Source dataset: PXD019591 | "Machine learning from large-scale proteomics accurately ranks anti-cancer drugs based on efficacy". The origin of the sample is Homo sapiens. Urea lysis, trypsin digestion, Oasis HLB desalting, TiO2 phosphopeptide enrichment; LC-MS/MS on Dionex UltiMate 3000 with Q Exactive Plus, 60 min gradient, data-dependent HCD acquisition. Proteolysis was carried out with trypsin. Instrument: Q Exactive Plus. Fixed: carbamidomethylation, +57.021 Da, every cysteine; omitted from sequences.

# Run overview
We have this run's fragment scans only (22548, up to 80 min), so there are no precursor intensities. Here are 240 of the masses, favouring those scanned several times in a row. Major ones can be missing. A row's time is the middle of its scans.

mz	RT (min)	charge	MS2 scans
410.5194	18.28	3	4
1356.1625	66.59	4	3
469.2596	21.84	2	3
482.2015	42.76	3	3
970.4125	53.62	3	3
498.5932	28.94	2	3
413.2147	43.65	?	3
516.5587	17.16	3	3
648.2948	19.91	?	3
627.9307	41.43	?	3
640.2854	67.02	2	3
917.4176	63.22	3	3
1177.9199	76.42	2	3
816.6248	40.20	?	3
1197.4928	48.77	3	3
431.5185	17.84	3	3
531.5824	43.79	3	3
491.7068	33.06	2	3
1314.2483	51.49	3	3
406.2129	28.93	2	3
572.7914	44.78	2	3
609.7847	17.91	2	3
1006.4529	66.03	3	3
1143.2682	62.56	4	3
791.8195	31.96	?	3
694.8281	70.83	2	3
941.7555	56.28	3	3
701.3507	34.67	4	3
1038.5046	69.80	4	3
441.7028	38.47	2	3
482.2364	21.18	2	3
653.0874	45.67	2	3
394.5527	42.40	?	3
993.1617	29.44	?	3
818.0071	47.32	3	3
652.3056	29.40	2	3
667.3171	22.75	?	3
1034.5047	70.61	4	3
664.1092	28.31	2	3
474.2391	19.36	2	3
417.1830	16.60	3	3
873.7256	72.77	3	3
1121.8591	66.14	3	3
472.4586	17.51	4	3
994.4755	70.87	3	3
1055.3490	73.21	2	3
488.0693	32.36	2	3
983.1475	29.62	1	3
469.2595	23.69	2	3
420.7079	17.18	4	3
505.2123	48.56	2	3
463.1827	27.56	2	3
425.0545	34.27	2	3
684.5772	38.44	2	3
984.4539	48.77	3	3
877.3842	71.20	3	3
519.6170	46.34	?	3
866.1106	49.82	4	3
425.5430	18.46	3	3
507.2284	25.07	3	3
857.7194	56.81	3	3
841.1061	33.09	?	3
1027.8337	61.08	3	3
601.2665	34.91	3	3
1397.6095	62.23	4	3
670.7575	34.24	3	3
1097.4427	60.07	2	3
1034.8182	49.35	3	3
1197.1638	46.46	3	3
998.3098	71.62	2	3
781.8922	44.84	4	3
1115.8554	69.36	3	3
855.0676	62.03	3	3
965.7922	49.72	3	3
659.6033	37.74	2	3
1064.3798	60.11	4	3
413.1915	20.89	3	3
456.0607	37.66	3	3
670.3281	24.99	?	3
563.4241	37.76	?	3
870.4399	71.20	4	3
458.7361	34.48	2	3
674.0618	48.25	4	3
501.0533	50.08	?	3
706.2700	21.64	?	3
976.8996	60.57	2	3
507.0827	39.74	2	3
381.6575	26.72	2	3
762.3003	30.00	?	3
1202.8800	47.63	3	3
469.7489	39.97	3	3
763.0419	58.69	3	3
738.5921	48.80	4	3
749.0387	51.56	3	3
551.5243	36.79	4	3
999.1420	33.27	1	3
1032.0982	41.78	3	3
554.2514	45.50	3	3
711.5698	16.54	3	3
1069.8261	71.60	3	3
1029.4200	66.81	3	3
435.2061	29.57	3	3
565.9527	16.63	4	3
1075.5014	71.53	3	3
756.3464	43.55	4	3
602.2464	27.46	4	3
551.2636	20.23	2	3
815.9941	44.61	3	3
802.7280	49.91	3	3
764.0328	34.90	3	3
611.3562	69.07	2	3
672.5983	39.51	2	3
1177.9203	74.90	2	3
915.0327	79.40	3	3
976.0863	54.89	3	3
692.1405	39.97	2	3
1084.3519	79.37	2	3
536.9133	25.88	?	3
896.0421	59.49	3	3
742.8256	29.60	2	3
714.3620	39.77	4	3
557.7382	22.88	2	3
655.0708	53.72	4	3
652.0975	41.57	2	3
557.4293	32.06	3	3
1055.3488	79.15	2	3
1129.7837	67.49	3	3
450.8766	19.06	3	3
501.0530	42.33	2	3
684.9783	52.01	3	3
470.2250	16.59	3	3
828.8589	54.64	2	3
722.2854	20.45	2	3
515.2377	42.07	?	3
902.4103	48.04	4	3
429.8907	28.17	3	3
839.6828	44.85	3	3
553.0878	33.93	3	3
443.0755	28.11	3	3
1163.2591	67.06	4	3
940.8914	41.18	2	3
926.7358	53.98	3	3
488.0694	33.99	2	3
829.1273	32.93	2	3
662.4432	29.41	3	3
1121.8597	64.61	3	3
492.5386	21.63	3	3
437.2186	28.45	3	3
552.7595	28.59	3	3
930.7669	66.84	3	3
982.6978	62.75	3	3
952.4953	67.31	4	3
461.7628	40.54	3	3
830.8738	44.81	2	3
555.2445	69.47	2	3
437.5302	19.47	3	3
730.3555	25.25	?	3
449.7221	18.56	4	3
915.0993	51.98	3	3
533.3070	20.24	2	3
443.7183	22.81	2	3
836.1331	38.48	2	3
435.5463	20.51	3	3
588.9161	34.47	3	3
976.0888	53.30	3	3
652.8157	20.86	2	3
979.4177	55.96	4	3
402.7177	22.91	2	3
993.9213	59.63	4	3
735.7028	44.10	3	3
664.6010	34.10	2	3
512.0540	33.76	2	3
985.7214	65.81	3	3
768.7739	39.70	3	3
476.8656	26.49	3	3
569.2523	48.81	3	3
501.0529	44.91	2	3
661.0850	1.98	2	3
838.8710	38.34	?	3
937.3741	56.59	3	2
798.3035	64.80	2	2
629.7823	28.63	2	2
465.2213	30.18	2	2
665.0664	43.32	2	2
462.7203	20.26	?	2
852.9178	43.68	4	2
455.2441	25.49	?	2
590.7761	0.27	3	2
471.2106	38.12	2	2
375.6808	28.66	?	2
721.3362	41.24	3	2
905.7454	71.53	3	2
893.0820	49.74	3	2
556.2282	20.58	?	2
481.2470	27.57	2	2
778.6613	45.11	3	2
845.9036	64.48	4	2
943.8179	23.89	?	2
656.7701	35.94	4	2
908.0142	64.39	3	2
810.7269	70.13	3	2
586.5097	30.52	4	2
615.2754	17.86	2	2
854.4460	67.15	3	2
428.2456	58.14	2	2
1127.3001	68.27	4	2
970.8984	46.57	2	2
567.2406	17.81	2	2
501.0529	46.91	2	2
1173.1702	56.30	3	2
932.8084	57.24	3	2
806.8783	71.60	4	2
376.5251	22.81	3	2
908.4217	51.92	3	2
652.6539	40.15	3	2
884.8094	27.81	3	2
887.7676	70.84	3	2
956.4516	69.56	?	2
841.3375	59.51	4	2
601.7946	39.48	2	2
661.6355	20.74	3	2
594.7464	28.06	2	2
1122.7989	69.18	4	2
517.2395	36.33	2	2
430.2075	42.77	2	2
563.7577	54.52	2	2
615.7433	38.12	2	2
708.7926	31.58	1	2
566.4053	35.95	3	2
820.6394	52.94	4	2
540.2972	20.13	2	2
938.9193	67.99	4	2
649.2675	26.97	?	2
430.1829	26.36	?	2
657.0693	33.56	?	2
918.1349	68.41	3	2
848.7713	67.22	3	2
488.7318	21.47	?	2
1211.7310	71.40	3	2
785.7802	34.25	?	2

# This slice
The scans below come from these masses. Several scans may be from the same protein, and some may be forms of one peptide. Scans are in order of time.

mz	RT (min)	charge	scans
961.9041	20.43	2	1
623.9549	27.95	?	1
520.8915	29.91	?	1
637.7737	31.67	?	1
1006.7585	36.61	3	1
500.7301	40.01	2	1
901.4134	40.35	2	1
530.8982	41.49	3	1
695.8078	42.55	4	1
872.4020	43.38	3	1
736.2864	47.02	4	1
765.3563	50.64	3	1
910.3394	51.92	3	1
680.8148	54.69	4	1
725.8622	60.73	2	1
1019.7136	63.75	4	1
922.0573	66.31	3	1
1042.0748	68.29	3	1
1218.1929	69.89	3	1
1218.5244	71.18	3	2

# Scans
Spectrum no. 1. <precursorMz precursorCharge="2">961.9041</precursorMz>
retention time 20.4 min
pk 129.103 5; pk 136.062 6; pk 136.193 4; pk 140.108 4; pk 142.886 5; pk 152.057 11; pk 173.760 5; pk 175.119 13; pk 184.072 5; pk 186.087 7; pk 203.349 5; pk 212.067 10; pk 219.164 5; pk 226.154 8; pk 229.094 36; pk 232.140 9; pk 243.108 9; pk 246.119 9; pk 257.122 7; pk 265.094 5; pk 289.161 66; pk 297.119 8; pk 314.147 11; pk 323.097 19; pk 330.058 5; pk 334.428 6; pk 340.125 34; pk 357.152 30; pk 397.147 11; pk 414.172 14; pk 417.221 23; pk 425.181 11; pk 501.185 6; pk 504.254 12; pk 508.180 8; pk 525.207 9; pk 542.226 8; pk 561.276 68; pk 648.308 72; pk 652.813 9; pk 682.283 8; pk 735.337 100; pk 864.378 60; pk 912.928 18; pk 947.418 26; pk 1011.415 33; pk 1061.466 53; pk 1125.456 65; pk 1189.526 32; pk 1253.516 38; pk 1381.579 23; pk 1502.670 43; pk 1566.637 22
Assignment: NNQGQQQNM[Oxidation]ESSGSQGGR
Reliability: confident, 99%
Interpreted peaks: y1 = 175.119, y2 = 232.140, y3 = 289.161, y4 = 417.221, y5 = 504.254, y6 = 561.276, y7 = 648.308, y8 = 735.337, y9 = 864.378, y10 = 1011.415, y11 = 1125.456, y12 = 1253.516, y13 = 1381.579, y15 = 1566.637, b2 = 229.094, b3 = 357.152, b4 = 414.172, b5 = 542.226, y10-CH4SO = 947.418, y11-CH4SO = 1061.466, y13-H2O²⁺ = 682.283, b2-NH3 = 212.067, b3-NH3 = 340.125, b4-NH3 = 397.147, b5-NH3 = 525.207, internal QG = 186.087, internal NQ = 243.108, internal QQ = 257.122, internal QGQ = 314.147

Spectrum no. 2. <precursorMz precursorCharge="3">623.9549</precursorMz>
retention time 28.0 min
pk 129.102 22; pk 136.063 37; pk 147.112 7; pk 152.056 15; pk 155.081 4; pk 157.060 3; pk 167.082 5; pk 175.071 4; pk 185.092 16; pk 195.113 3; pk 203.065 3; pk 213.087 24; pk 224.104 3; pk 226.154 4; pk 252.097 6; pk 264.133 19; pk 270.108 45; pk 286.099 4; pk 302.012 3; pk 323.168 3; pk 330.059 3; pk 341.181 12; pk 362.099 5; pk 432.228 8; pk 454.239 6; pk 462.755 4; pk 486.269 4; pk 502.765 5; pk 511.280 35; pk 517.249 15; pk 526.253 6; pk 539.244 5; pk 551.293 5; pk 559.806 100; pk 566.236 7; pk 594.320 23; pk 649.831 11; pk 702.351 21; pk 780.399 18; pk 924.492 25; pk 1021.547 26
Assignment: DPGVSES[Phospho]PPPGRQPNQK
Reliability: confident, 98%
Interpreted peaks: y1 = 147.112, y3²⁺ = 195.113, y4 = 486.269, y8 = 924.492, y8²⁺ = 462.755, y9 = 1021.547, y9²⁺ = 511.280, y10²⁺ = 559.806, b2 = 213.087, b3 = 270.108, y1-H2O = 129.102, y8-NH3²⁺ = 454.239, y9-NH3²⁺ = 502.765, y10-NH3²⁺ = 551.293, y11-H3PO4²⁺ = 594.320, y13-H3PO4²⁺ = 702.351, y15-H3PO4²⁺ = 780.399, b3-H2O = 252.097, a2 = 185.092, internal PG = 155.081, internal PGVS = 341.181

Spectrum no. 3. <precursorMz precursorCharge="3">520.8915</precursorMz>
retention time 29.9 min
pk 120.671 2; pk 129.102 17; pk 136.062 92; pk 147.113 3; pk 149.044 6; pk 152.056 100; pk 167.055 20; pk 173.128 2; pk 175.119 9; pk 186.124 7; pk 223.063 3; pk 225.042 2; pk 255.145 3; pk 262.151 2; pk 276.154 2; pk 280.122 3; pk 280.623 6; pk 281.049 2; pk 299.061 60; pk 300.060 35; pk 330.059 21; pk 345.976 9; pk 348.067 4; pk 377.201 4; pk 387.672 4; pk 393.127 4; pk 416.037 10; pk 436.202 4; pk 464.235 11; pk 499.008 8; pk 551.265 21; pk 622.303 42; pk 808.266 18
Assignment: KGS[Phospho]PCDTLASSTEK
Reliability: fairly confident, 95%
Interpreted peaks: y1 = 147.113, y2 = 276.154, y3 = 377.201, y4 = 464.235, y5 = 551.265, y6 = 622.303, b2 = 186.124, y1-H2O = 129.102, b3-H3PO4 = 255.145, b7-H2O = 808.266

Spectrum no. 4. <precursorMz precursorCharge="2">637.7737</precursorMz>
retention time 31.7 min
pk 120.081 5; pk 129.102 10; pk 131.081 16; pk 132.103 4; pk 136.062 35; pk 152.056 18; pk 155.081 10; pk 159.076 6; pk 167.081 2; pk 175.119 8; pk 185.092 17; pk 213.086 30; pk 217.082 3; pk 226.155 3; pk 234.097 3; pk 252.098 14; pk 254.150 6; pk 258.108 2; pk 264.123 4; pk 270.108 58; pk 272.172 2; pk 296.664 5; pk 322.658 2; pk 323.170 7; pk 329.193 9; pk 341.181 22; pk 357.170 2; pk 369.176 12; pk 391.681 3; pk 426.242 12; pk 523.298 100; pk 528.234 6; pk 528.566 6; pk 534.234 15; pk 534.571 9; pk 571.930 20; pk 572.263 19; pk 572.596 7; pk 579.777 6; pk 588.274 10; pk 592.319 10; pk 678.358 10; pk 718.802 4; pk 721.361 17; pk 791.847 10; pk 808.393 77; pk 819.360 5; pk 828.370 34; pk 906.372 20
Against scan 2, this peptide measures about 595.31 Da lighter. Recurring here: that scan's b2 and b3. Moved by the same mass: that scan's y9 to 426.242 (y4 here).
Assignment: DPGVSES[Phospho]PPPGR
Reliability: confident, 99%
Interpreted peaks: y1 = 175.119, y3 = 329.193, y4 = 426.242, y5 = 523.298, y8 = 906.372, b2 = 213.086, b3 = 270.108, b4 = 369.176, y6-H3PO4 = 592.319, y6-H3PO4²⁺ = 296.664, y7-H3PO4 = 721.361, y8-H3PO4 = 808.393, b3-H2O = 252.098, a2 = 185.092, a4 = 341.181, internal PG = 155.081, internal SE = 217.082, internal PGV = 254.150

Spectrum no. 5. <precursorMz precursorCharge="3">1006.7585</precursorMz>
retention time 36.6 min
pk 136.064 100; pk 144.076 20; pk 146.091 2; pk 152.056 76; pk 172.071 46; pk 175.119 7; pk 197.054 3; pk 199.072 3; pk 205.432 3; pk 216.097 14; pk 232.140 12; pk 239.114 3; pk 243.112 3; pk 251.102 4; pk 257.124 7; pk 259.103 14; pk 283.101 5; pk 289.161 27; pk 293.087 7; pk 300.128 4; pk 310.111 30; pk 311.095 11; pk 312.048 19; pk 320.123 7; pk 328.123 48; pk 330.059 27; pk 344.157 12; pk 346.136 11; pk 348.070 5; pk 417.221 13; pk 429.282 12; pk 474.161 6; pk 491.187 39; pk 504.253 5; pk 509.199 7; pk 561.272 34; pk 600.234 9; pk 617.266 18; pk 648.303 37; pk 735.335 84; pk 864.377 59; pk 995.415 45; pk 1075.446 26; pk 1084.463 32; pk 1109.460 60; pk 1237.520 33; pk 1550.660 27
Compared with scan 1, the neutral mass is about 1095.46 Da heavier. The peaks in common include that scan's y2, y3, y4, y5, y6, y7, y8 and y9.
Assignment: [Carbamyl]-QSSYSQQPYNNQGQQQNMESSGSQGGR
Reliability: fairly confident, 90%
Interpreted peaks: y1 = 175.119, y2 = 232.140, y3 = 289.161, y4 = 417.221, y5 = 504.253, y6 = 561.272, y7 = 648.303, y8 = 735.335, y9 = 864.377, y10 = 995.415, y11 = 1109.460, y12 = 1237.520, y15 = 1550.660, b1 = 172.071, b2 = 259.103, b3 = 346.136, b4 = 509.199, y20-NH3²⁺ = 1075.446, b3-H2O = 328.123, b4-H2O = 491.187, a1 = 144.076, internal SQ = 216.097, internal SY = 251.102, internal QQ = 257.124, internal NQG = 300.128, internal SQQ = 344.157, internal PYNNQ = 617.266

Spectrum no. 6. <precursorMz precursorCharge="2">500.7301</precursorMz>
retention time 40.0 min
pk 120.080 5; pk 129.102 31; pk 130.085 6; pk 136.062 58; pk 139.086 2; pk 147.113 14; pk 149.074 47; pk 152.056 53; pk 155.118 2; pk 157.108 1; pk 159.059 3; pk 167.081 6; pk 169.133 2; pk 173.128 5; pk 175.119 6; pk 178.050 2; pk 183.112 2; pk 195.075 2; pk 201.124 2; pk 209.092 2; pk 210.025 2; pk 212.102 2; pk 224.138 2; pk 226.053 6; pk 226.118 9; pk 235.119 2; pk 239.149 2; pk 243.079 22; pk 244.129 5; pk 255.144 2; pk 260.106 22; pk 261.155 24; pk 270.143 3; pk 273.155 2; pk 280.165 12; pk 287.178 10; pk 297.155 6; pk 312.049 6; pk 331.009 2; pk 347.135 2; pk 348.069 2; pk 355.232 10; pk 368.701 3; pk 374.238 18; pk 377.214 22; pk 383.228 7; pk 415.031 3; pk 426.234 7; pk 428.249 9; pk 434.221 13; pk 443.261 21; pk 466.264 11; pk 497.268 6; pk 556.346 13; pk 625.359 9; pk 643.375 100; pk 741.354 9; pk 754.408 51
Assignment: MQSLS[Phospho]LNK
Reliability: confident, 98%
Interpreted peaks: y1 = 147.113, y2 = 261.155, y3 = 374.238, y6 = 741.354, b2 = 260.106, b3 = 347.135, y1-H2O = 129.102, y1-NH3 = 130.085, y2-NH3 = 244.129, y4-H3PO4 = 443.261, y5-H3PO4 = 556.346, y6-H3PO4 = 643.375, b2-NH3 = 243.079

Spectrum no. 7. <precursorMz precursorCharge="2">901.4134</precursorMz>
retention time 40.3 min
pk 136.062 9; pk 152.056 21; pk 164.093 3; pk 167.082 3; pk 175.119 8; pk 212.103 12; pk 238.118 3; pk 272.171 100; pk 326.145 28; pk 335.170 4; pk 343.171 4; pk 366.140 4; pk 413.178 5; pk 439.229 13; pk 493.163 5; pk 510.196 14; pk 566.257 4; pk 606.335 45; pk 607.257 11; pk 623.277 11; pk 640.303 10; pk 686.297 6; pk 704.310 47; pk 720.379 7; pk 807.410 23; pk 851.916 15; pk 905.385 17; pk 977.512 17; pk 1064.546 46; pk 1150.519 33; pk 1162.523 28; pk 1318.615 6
Assignment: NSPNNISGISNPPGT[Phospho]PR
Reliability: confident, 99%
Interpreted peaks: y1 = 175.119, y2 = 272.171, y5 = 607.257, y6 = 704.310, y8 = 905.385, y11 = 1162.523, b4 = 413.178, b6 = 640.303, y6-H3PO4 = 606.335, y6-H2O = 686.297, y7-H3PO4 = 720.379, y8-H3PO4 = 807.410, y10-H3PO4 = 977.512, y11-H3PO4 = 1064.546, b5-NH3 = 510.196, b6-NH3 = 623.277, internal PN = 212.103, internal PNN = 326.145, internal PNNI = 439.229

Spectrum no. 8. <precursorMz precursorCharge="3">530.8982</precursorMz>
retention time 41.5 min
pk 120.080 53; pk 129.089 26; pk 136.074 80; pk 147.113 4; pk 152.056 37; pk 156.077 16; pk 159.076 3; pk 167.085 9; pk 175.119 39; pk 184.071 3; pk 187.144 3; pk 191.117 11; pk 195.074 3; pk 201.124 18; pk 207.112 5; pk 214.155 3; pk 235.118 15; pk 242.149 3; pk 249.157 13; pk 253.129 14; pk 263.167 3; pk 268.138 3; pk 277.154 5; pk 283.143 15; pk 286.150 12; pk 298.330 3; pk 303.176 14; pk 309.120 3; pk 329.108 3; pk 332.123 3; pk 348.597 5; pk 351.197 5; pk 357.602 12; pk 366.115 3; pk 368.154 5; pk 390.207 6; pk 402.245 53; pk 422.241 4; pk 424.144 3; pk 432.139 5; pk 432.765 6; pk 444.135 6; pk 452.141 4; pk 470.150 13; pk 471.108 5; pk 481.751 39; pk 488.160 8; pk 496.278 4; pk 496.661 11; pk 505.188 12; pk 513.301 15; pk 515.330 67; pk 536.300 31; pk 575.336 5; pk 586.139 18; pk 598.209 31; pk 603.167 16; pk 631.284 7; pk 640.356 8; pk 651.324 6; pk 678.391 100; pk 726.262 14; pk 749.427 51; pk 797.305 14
Assignment: TS[Phospho]DSDQQAYLVQR
Reliability: doubtful, 35%
Other possibilities: T[Phospho]SDSDQQAYLVQR (doubtful, 35%); TSDS[Phospho]DQQAYLVQR (doubtful, 25%)
These differ only in where the modification sits.
Interpreted peaks for the leading candidate: y1 = 175.119, y2 = 303.176, y3 = 402.245, y4 = 515.330, y5 = 678.391, y6 = 749.427, b4 = 471.108, b5 = 586.139, y2-NH3 = 286.150, b5-H3PO4 = 488.160, internal YL-CO = 249.157, internal YL = 277.154, immonium Y = 136.074

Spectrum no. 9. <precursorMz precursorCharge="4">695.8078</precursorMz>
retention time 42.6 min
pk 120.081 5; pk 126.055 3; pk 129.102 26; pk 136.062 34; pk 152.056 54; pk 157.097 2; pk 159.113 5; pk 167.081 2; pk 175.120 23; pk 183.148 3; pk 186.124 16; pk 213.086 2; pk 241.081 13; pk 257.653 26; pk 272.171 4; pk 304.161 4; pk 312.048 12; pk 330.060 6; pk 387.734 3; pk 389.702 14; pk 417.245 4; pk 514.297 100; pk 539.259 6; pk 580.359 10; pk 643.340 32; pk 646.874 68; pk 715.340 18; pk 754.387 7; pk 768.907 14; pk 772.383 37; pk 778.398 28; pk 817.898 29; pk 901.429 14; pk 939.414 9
Assignment: VSMGKPDPLRDS[Phospho]GTDDQEEEPLER
Reliability: tentative, 55%
Other possibilities: VSMGKPDPLRDSGT[Phospho]DDQEEEPLER (doubtful, 30%)
These differ only in where the modification sits.
Interpreted peaks for the leading candidate: y1 = 175.120, y2 = 304.161, y3 = 417.245, y4 = 514.297, y4²⁺ = 257.653, y5 = 643.340, y6 = 772.383, y7 = 901.429, b7 = 715.340, a2 = 159.113, internal GK = 186.124, internal PD = 213.086

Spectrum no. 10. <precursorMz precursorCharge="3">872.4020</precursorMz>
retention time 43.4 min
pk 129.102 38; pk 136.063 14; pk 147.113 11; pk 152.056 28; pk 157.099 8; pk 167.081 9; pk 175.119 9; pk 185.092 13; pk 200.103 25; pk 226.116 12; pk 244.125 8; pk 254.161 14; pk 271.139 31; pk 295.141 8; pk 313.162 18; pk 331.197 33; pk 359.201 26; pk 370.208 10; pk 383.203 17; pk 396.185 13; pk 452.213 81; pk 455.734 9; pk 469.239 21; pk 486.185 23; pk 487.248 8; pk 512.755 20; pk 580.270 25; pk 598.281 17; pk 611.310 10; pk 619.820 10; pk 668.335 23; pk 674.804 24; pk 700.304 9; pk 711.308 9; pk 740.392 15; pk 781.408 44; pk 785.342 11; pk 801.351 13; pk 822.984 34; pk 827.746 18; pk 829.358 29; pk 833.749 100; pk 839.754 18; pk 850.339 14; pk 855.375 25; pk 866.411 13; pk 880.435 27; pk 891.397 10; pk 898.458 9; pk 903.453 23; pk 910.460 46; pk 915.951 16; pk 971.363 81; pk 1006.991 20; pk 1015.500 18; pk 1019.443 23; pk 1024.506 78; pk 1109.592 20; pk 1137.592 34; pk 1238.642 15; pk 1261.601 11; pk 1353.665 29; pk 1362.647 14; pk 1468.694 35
Assignment: ALSEGHSM[Oxidation]RSTCGSTRHSSLGDHK isolated at M+1
Reliability: tentative, 45%
Interpreted peaks: y1 = 147.113, y3²⁺ = 200.103, y8 = 880.435, y10 = 1137.592, b8 = 829.358, y1-H2O = 129.102, b4-H2O = 383.203, p-NH3³⁺ = 866.411

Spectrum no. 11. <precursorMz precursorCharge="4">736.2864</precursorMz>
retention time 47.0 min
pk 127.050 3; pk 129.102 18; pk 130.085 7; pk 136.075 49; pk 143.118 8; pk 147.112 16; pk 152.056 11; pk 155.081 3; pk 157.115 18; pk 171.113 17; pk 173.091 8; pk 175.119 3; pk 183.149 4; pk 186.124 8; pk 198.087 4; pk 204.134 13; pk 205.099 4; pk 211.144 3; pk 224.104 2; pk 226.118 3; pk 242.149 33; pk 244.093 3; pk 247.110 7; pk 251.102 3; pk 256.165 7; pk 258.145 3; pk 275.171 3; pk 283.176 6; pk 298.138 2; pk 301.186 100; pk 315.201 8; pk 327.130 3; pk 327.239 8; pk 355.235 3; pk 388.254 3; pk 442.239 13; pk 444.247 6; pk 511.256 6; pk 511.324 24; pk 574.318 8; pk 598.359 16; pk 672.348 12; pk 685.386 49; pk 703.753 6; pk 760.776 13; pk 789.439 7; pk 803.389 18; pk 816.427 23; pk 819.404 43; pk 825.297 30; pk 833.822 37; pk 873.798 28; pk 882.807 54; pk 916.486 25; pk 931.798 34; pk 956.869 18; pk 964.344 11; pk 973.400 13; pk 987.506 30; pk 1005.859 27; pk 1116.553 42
Assignment: GRLDS[Phospho]SEMDHS[Phospho]ENEDYTMSSPLPGK
Reliability: tentative, 60%
Other possibilities: GRLDSS[Phospho]EMDHS[Phospho]ENEDYTMSSPLPGK (doubtful, 35%)
These differ only in where the modification sits.
Interpreted peaks for the leading candidate: y1 = 147.112, y2 = 204.134, y3 = 301.186, y5 = 511.324, y5²⁺ = 256.165, y6 = 598.359, y7 = 685.386, y8 = 816.427, b4 = 442.239, b15²⁺ = 931.798, y1-H2O = 129.102, y1-NH3 = 130.085, y2-H2O = 186.124, y3-H2O = 283.176, b5-H3PO4 = 511.256, b9-H3PO4 = 973.400, b12-H3PO4²⁺ = 703.753, b13-H3PO4²⁺ = 760.776, b14-H3PO4²⁺ = 825.297, b15-H3PO4²⁺ = 882.807, b16-H3PO4²⁺ = 964.344, internal PG = 155.081, internal PL-CO = 183.149, internal PL = 211.144, internal EN = 244.093, immonium Y = 136.075

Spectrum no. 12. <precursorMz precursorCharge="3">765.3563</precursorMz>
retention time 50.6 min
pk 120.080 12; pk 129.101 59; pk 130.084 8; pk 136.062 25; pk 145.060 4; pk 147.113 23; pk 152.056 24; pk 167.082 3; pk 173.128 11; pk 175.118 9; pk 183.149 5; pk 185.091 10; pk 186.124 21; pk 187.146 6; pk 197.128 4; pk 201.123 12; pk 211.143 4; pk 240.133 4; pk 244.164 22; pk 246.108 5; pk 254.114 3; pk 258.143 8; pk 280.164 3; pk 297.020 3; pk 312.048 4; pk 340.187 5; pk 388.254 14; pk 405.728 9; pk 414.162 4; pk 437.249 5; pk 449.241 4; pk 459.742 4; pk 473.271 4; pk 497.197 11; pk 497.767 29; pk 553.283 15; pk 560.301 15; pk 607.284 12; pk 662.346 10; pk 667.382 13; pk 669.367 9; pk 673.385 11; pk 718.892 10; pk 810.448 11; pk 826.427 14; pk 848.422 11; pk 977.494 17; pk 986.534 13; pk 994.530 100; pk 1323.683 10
Assignment: SGTTS[Phospho]ESGALSLEPSHIGDLQK
Reliability: tentative, 50%
Other possibilities: SGTT[Phospho]SESGALSLEPSHIGDLQK (tentative, 40%)
These differ only in where the modification sits.
Interpreted peaks for the leading candidate: y1 = 147.113, y3 = 388.254, y5 = 560.301, y6 = 673.385, y7 = 810.448, y7²⁺ = 405.728, y8²⁺ = 449.241, y9 = 994.530, y9²⁺ = 497.767, y12 = 1323.683, y12²⁺ = 662.346, y13²⁺ = 718.892, y16²⁺ = 826.427, b2 = 145.060, b3 = 246.108, y1-H2O = 129.101, y2-NH3 = 258.143, y9-NH3 = 977.494, y10-H2O²⁺ = 553.283, internal PS-H2O = 167.082, internal LS-CO = 173.128, internal PS = 185.091, internal LS = 201.123, internal LEP = 340.187, internal PSHIGD = 607.284

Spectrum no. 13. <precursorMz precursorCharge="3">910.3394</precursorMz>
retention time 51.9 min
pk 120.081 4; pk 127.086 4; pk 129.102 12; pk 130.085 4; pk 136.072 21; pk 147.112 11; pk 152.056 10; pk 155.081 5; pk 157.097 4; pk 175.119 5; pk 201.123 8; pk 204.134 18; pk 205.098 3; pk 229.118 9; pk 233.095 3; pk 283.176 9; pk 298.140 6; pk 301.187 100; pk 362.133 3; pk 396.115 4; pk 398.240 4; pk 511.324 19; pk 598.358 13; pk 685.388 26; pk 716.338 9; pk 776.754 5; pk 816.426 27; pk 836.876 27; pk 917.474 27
Assignment: LDS[Phospho]SEMDHS[Phospho]ENEDYTMSSPLPGK
Reliability: tentative, 40%
Other possibilities: LDS[Phospho]S[Phospho]EMDHSENEDYTMSSPLPGK (doubtful, 35%); LDS[Phospho]SEMDHSENEDY[Phospho]TMSSPLPGK (doubtful, 10%)
These differ only in where the modification sits.
Interpreted peaks for the leading candidate: y1 = 147.112, y2 = 204.134, y3 = 301.187, y5 = 511.324, y6 = 598.358, y7 = 685.388, y8 = 816.426, y9 = 917.474, b2 = 229.118, b3 = 396.115, y1-H2O = 129.102, y1-NH3 = 130.085, y3-H2O = 283.176, b3-H3PO4 = 298.140, a2 = 201.123, internal PG-CO = 127.086, internal PG = 155.081, internal TM-CO = 205.098, internal TM = 233.095

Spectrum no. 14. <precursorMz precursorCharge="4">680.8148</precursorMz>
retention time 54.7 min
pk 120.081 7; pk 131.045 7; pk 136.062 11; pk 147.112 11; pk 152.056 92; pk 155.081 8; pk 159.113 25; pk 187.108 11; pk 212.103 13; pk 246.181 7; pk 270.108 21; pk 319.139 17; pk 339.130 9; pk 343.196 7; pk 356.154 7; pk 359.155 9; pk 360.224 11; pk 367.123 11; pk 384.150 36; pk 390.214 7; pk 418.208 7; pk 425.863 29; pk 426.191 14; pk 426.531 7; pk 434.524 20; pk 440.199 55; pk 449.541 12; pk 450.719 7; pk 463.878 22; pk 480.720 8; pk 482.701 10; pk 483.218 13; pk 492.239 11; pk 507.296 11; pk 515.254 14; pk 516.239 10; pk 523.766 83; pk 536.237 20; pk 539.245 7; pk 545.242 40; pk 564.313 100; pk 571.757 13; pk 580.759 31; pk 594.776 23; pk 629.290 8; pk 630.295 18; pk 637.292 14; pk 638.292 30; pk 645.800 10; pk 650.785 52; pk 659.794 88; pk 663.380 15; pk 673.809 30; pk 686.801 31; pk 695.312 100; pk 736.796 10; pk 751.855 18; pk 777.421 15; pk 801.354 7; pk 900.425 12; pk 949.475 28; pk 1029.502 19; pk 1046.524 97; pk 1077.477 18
Assignment: unidentified

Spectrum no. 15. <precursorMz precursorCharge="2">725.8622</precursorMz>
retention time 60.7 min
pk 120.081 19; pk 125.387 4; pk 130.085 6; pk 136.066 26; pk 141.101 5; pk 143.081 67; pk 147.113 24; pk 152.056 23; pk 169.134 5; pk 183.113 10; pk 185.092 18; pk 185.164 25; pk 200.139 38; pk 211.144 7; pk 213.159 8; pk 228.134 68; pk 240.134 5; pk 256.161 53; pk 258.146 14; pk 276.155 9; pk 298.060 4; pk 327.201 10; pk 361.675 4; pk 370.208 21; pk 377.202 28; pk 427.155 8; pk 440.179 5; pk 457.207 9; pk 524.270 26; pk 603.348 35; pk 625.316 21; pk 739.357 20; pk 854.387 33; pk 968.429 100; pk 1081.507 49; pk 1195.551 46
Assignment: [Carbamyl]-VINLNDNTFTEK
Reliability: fairly confident, 85%
Interpreted peaks: y1 = 147.113, y2 = 276.155, y3 = 377.202, y4 = 524.270, y5 = 625.316, y6 = 739.357, y7 = 854.387, y8 = 968.429, y9 = 1081.507, y10 = 1195.551, b1 = 143.081, b2 = 256.161, b3 = 370.208, y1-NH3 = 130.085, y2-H2O = 258.146, y6-NH3²⁺ = 361.675, internal IN-CO = 200.139, internal IN = 228.134, immonium F = 120.081

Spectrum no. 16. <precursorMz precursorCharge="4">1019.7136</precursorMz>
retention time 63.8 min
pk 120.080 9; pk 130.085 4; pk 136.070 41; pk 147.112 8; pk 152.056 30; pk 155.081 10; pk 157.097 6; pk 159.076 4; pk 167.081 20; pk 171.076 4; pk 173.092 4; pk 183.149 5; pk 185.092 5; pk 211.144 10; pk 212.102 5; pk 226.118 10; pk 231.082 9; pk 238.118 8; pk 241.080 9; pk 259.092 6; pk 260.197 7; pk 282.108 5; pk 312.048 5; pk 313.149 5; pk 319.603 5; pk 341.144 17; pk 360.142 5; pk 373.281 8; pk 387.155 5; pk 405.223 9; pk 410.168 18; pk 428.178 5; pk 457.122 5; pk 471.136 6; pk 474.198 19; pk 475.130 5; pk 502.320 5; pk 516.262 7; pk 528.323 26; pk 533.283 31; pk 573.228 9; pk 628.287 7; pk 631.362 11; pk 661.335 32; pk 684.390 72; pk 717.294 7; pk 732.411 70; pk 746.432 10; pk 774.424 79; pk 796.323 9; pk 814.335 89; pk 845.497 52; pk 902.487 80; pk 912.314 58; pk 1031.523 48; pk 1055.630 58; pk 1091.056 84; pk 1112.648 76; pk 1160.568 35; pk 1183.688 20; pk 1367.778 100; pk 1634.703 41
Assignment: RTFQQIQEEEDDDYPGSYS[Phospho]PQDPSAGPLLTEELIK
Reliability: leaning, 75%
Other possibilities: RTFQQIQEEEDDDYPGS[Phospho]YSPQDPSAGPLLTEELIK (doubtful, 20%)
These differ only in where the modification sits.
Interpreted peaks for the leading candidate: y1 = 147.112, y2 = 260.197, y3 = 373.281, y4 = 502.320, y5 = 631.362, y6 = 732.411, y7 = 845.497, y9 = 1055.630, y9²⁺ = 528.323, y10 = 1112.648, y11 = 1183.688, y13 = 1367.778, y13²⁺ = 684.390, b3 = 405.223, b4 = 533.283, b5 = 661.335, b6 = 774.424, b7 = 902.487, b8 = 1031.523, b8²⁺ = 516.262, b9 = 1160.568, b13 = 1634.703, y1-NH3 = 130.085, y21-H3PO4²⁺ = 1091.056, a6 = 746.432, internal PG = 155.081, internal PS-CO = 157.097, internal SA = 159.076, internal PS-H2O = 167.081, internal PL-CO = 183.149, internal PS = 185.092, internal PL = 211.144, internal PQ = 226.118, internal EE-H2O = 241.080, internal EE = 259.092, internal PSAG = 313.149, internal PQD = 341.144, internal TEE = 360.142, internal QDPS = 428.178, internal EDDD = 475.130, immonium F = 120.080

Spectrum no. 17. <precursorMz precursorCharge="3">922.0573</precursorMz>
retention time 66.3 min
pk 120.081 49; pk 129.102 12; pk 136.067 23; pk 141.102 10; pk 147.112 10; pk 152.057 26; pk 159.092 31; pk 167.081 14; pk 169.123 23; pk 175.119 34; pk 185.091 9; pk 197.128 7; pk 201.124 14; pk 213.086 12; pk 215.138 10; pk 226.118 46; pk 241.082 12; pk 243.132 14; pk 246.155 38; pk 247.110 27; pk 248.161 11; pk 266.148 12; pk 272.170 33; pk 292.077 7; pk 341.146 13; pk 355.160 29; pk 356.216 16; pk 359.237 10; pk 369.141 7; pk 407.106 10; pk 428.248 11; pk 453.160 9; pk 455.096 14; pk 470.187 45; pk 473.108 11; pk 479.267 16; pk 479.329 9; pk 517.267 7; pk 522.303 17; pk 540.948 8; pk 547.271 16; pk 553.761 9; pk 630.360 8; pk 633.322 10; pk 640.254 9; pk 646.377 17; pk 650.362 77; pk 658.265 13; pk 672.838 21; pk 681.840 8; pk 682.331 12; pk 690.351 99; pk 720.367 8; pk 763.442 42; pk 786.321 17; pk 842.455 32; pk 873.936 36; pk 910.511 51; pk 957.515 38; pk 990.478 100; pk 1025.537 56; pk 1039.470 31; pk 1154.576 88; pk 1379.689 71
Assignment: AASES[Phospho]TEQEEGDAPQEDFIQYIAR
Reliability: tentative, 40%
Other possibilities: AAS[Phospho]ESTEQEEGDAPQEDFIQYIAR (doubtful, 35%); AASEST[Phospho]EQEEGDAPQEDFIQYIAR (doubtful, 25%)
These differ only in where the modification sits.
Interpreted peaks for the leading candidate: y1 = 175.119, y2 = 246.155, y3 = 359.237, y4 = 522.303, y5 = 650.362, y6 = 763.442, y7 = 910.511, y8 = 1025.537, y9 = 1154.576, y11 = 1379.689, y11²⁺ = 690.351, y11-NH3²⁺ = 681.840, b4-H2O = 341.146, b7-H3PO4 = 658.265, b8-H3PO4 = 786.321, internal PQ = 226.118, internal PQE = 355.160, internal PQED = 470.187, immonium F = 120.081

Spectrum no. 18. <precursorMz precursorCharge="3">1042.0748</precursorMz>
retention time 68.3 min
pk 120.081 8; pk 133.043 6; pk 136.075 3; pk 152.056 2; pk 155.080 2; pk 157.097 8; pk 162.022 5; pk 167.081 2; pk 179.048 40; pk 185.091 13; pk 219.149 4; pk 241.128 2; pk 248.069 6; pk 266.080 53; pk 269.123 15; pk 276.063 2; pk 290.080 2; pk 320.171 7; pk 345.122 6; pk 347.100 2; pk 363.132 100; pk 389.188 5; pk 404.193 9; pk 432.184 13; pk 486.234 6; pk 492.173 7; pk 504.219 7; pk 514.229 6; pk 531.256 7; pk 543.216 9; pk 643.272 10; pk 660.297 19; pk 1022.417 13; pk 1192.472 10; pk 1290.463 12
Assignment: RYS[Phospho]DGWCEGVSSEGTGFFPGNYVEPSC
Reliability: fairly confident, 90%
Interpreted peaks: y1 = 179.048, y2 = 266.080, y3 = 363.132, y4 = 492.173, y9 = 1022.417, b2 = 320.171, b10 = 1290.463, y2-H2O = 248.069, y3-H2O = 345.122, b3-H3PO4 = 389.188, b4-H3PO4 = 504.219, b10-H3PO4 = 1192.472, internal PG = 155.080, internal GV = 157.097, internal PS-H2O = 167.081, internal PS = 185.091, internal PGN = 269.123, internal CE = 290.080, internal CEG = 347.100, internal PGNY = 432.184, internal PGNYV = 531.256, internal PGNYVE = 660.297, immonium F = 120.081, immonium C(cam) = 133.043, immonium Y = 136.075

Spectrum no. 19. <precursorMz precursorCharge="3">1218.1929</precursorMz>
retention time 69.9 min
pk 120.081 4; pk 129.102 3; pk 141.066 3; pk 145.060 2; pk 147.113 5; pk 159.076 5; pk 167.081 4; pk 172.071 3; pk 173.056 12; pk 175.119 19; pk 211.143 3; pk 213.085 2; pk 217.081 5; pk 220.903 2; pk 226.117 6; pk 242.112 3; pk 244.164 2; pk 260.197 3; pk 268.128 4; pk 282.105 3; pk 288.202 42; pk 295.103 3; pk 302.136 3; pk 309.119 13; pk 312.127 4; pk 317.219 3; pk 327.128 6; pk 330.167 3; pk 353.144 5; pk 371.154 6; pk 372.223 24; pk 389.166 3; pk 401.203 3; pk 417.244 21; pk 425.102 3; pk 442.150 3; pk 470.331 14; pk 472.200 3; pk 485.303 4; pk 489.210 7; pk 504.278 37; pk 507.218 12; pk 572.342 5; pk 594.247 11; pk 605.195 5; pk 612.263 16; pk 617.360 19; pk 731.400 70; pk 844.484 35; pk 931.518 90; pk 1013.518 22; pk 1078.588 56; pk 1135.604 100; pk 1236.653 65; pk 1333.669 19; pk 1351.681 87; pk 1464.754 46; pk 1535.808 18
Assignment: EGAS[Phospho]PTSSSNEDSAANGSAETSALDTGFSLNLSELR
Reliability: fairly confident, 85%
Interpreted peaks: y1 = 175.119, y2 = 288.202, y3 = 417.244, y4 = 504.278, y5 = 617.360, y6 = 731.400, y7 = 844.484, y8 = 931.518, y9 = 1078.588, y10 = 1135.604, y11 = 1236.653, y12 = 1351.681, y13 = 1464.754, y14 = 1535.808, b4 = 425.102, y12-H2O = 1333.669, b4-H3PO4 = 327.128, b6-H2O = 605.195, b7-H3PO4 = 612.263, a2 = 159.076, internal GS = 145.060, internal NG = 172.071, internal DT = 217.081, internal AET = 302.136, internal LDT = 330.167, internal SAET = 389.166, internal ALDT = 401.203, immonium F = 120.081

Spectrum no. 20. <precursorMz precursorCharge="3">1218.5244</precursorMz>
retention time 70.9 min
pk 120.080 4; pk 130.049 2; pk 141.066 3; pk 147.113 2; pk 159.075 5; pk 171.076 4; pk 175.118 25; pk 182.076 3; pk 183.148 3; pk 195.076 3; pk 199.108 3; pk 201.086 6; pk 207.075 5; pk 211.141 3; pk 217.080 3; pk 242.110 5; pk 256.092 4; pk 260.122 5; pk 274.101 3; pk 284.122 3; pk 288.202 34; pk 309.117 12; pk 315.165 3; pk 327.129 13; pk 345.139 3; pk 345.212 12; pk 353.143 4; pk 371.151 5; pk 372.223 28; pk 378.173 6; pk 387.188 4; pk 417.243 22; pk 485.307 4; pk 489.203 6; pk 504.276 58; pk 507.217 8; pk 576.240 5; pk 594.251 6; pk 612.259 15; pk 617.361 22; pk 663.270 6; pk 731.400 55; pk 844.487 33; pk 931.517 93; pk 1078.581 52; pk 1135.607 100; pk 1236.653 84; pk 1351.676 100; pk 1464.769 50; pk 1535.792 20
Compared with scan 19, this peptide measures about 0.99 Da heavier. Recurring here: scan 19's y7, y8, y9, y10, y11, y12, y13 and y14.
Assignment: EGASPT[Phospho]SSSNEDSAAN[Deamidated]GSAETSALDTGFSLNLSELR
Reliability: leaning, 65%
Other possibilities: EGASPT[Phospho]SSSN[Deamidated]EDSAANGSAETSALDTGFSLNLSELR (doubtful, 10%)
Interpreted peaks for the leading candidate: y1 = 175.118, y2 = 288.202, y3 = 417.243, y4 = 504.276, y5 = 617.361, y6 = 731.400, y7 = 844.487, y8 = 931.517, y9 = 1078.581, y10 = 1135.607, y11 = 1236.653, y12 = 1351.676, y13 = 1464.769, y14 = 1535.792, b4 = 345.139, b4-H2O = 327.129, b7-H3PO4 = 612.259, a2 = 159.075, internal AE = 201.086, internal DT = 217.080, internal DSA-H2O = 256.092, internal TSA = 260.122, internal DSA = 274.101, internal SLN = 315.165, internal SALD = 387.188, immonium F = 120.080

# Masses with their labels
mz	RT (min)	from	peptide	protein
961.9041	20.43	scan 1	NNQGQQQNM[Oxidation]ESSGSQGGR	TAF15
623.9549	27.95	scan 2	DPGVSES[Phospho]PPPGRQPNQK	IL16
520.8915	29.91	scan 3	KGS[Phospho]PCDTLASSTEK	NCOA1
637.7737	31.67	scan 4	DPGVSES[Phospho]PPPGR	IL16
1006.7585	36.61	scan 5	[Carbamyl]-QSSYSQQPYNNQGQQQNMESSGSQGGR	TAF15
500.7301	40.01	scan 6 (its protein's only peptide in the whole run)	MQSLS[Phospho]LNK	PDAP1 (rests on one peptide)
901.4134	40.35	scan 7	NSPNNISGISNPPGT[Phospho]PR	SSBP3
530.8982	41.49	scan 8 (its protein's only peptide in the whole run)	TS[Phospho]DSDQQAYLVQR (site uncertain)	OPTN (rests on one peptide)
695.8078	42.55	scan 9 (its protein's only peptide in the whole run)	VSMGKPDPLRDS[Phospho]GTDDQEEEPLER (site uncertain)	RNASEH2C (rests on one peptide)
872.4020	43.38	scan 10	ALSEGHSM[Oxidation]RSTCGSTRHSSLGDHK isolated at M+1 (only a guess)	SRGAP3, if the peptide is right
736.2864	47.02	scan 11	GRLDS[Phospho]SEMDHS[Phospho]ENEDYTMSSPLPGK (site uncertain)	PDS5B
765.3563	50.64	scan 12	SGTTS[Phospho]ESGALSLEPSHIGDLQK (site uncertain)	NUFIP2
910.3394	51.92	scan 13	LDS[Phospho]SEMDHS[Phospho]ENEDYTMSSPLPGK (site uncertain)	PDS5B
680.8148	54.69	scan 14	not assigned	-
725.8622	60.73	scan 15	[Carbamyl]-VINLNDNTFTEK	RANGAP1
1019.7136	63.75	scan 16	RTFQQIQEEEDDDYPGSYS[Phospho]PQDPSAGPLLTEELIK (site uncertain)	RPRD1B
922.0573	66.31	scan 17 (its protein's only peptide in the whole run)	AASES[Phospho]TEQEEGDAPQEDFIQYIAR (site uncertain)	CBARP (or a close relative) (rests on one peptide)
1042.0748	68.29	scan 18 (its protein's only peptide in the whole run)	RYS[Phospho]DGWCEGVSSEGTGFFPGNYVEPSC	ABI3 (rests on one peptide)
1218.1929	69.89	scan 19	EGAS[Phospho]PTSSSNEDSAANGSAETSALDTGFSLNLSELR	IL16
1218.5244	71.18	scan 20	EGASPT[Phospho]SSSNEDSAAN[Deamidated]GSAETSALDTGFSLNLSELR (uncertain)	IL16, if the peptide is right

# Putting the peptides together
- Scans 1 and 5: 2 peptides of TATA-binding protein-associated factor 2N (TAF15, Q92804). These scans cover residues 75-101 of its 592 residues.
- Scans 2, 4 and 19: 3 peptides of Pro-interleukin-16 (IL16, Q14005). These scans cover residues 916-932 and 1020-1055 of its 1332 residues. Scan 20 may belong here too.
- Scans 11 and 13: 2 peptides of Sister chromatid cohesion protein PDS5 homolog B (PDS5B, Q9NTI5). These scans cover residues 1172-1196 of its 1447 residues.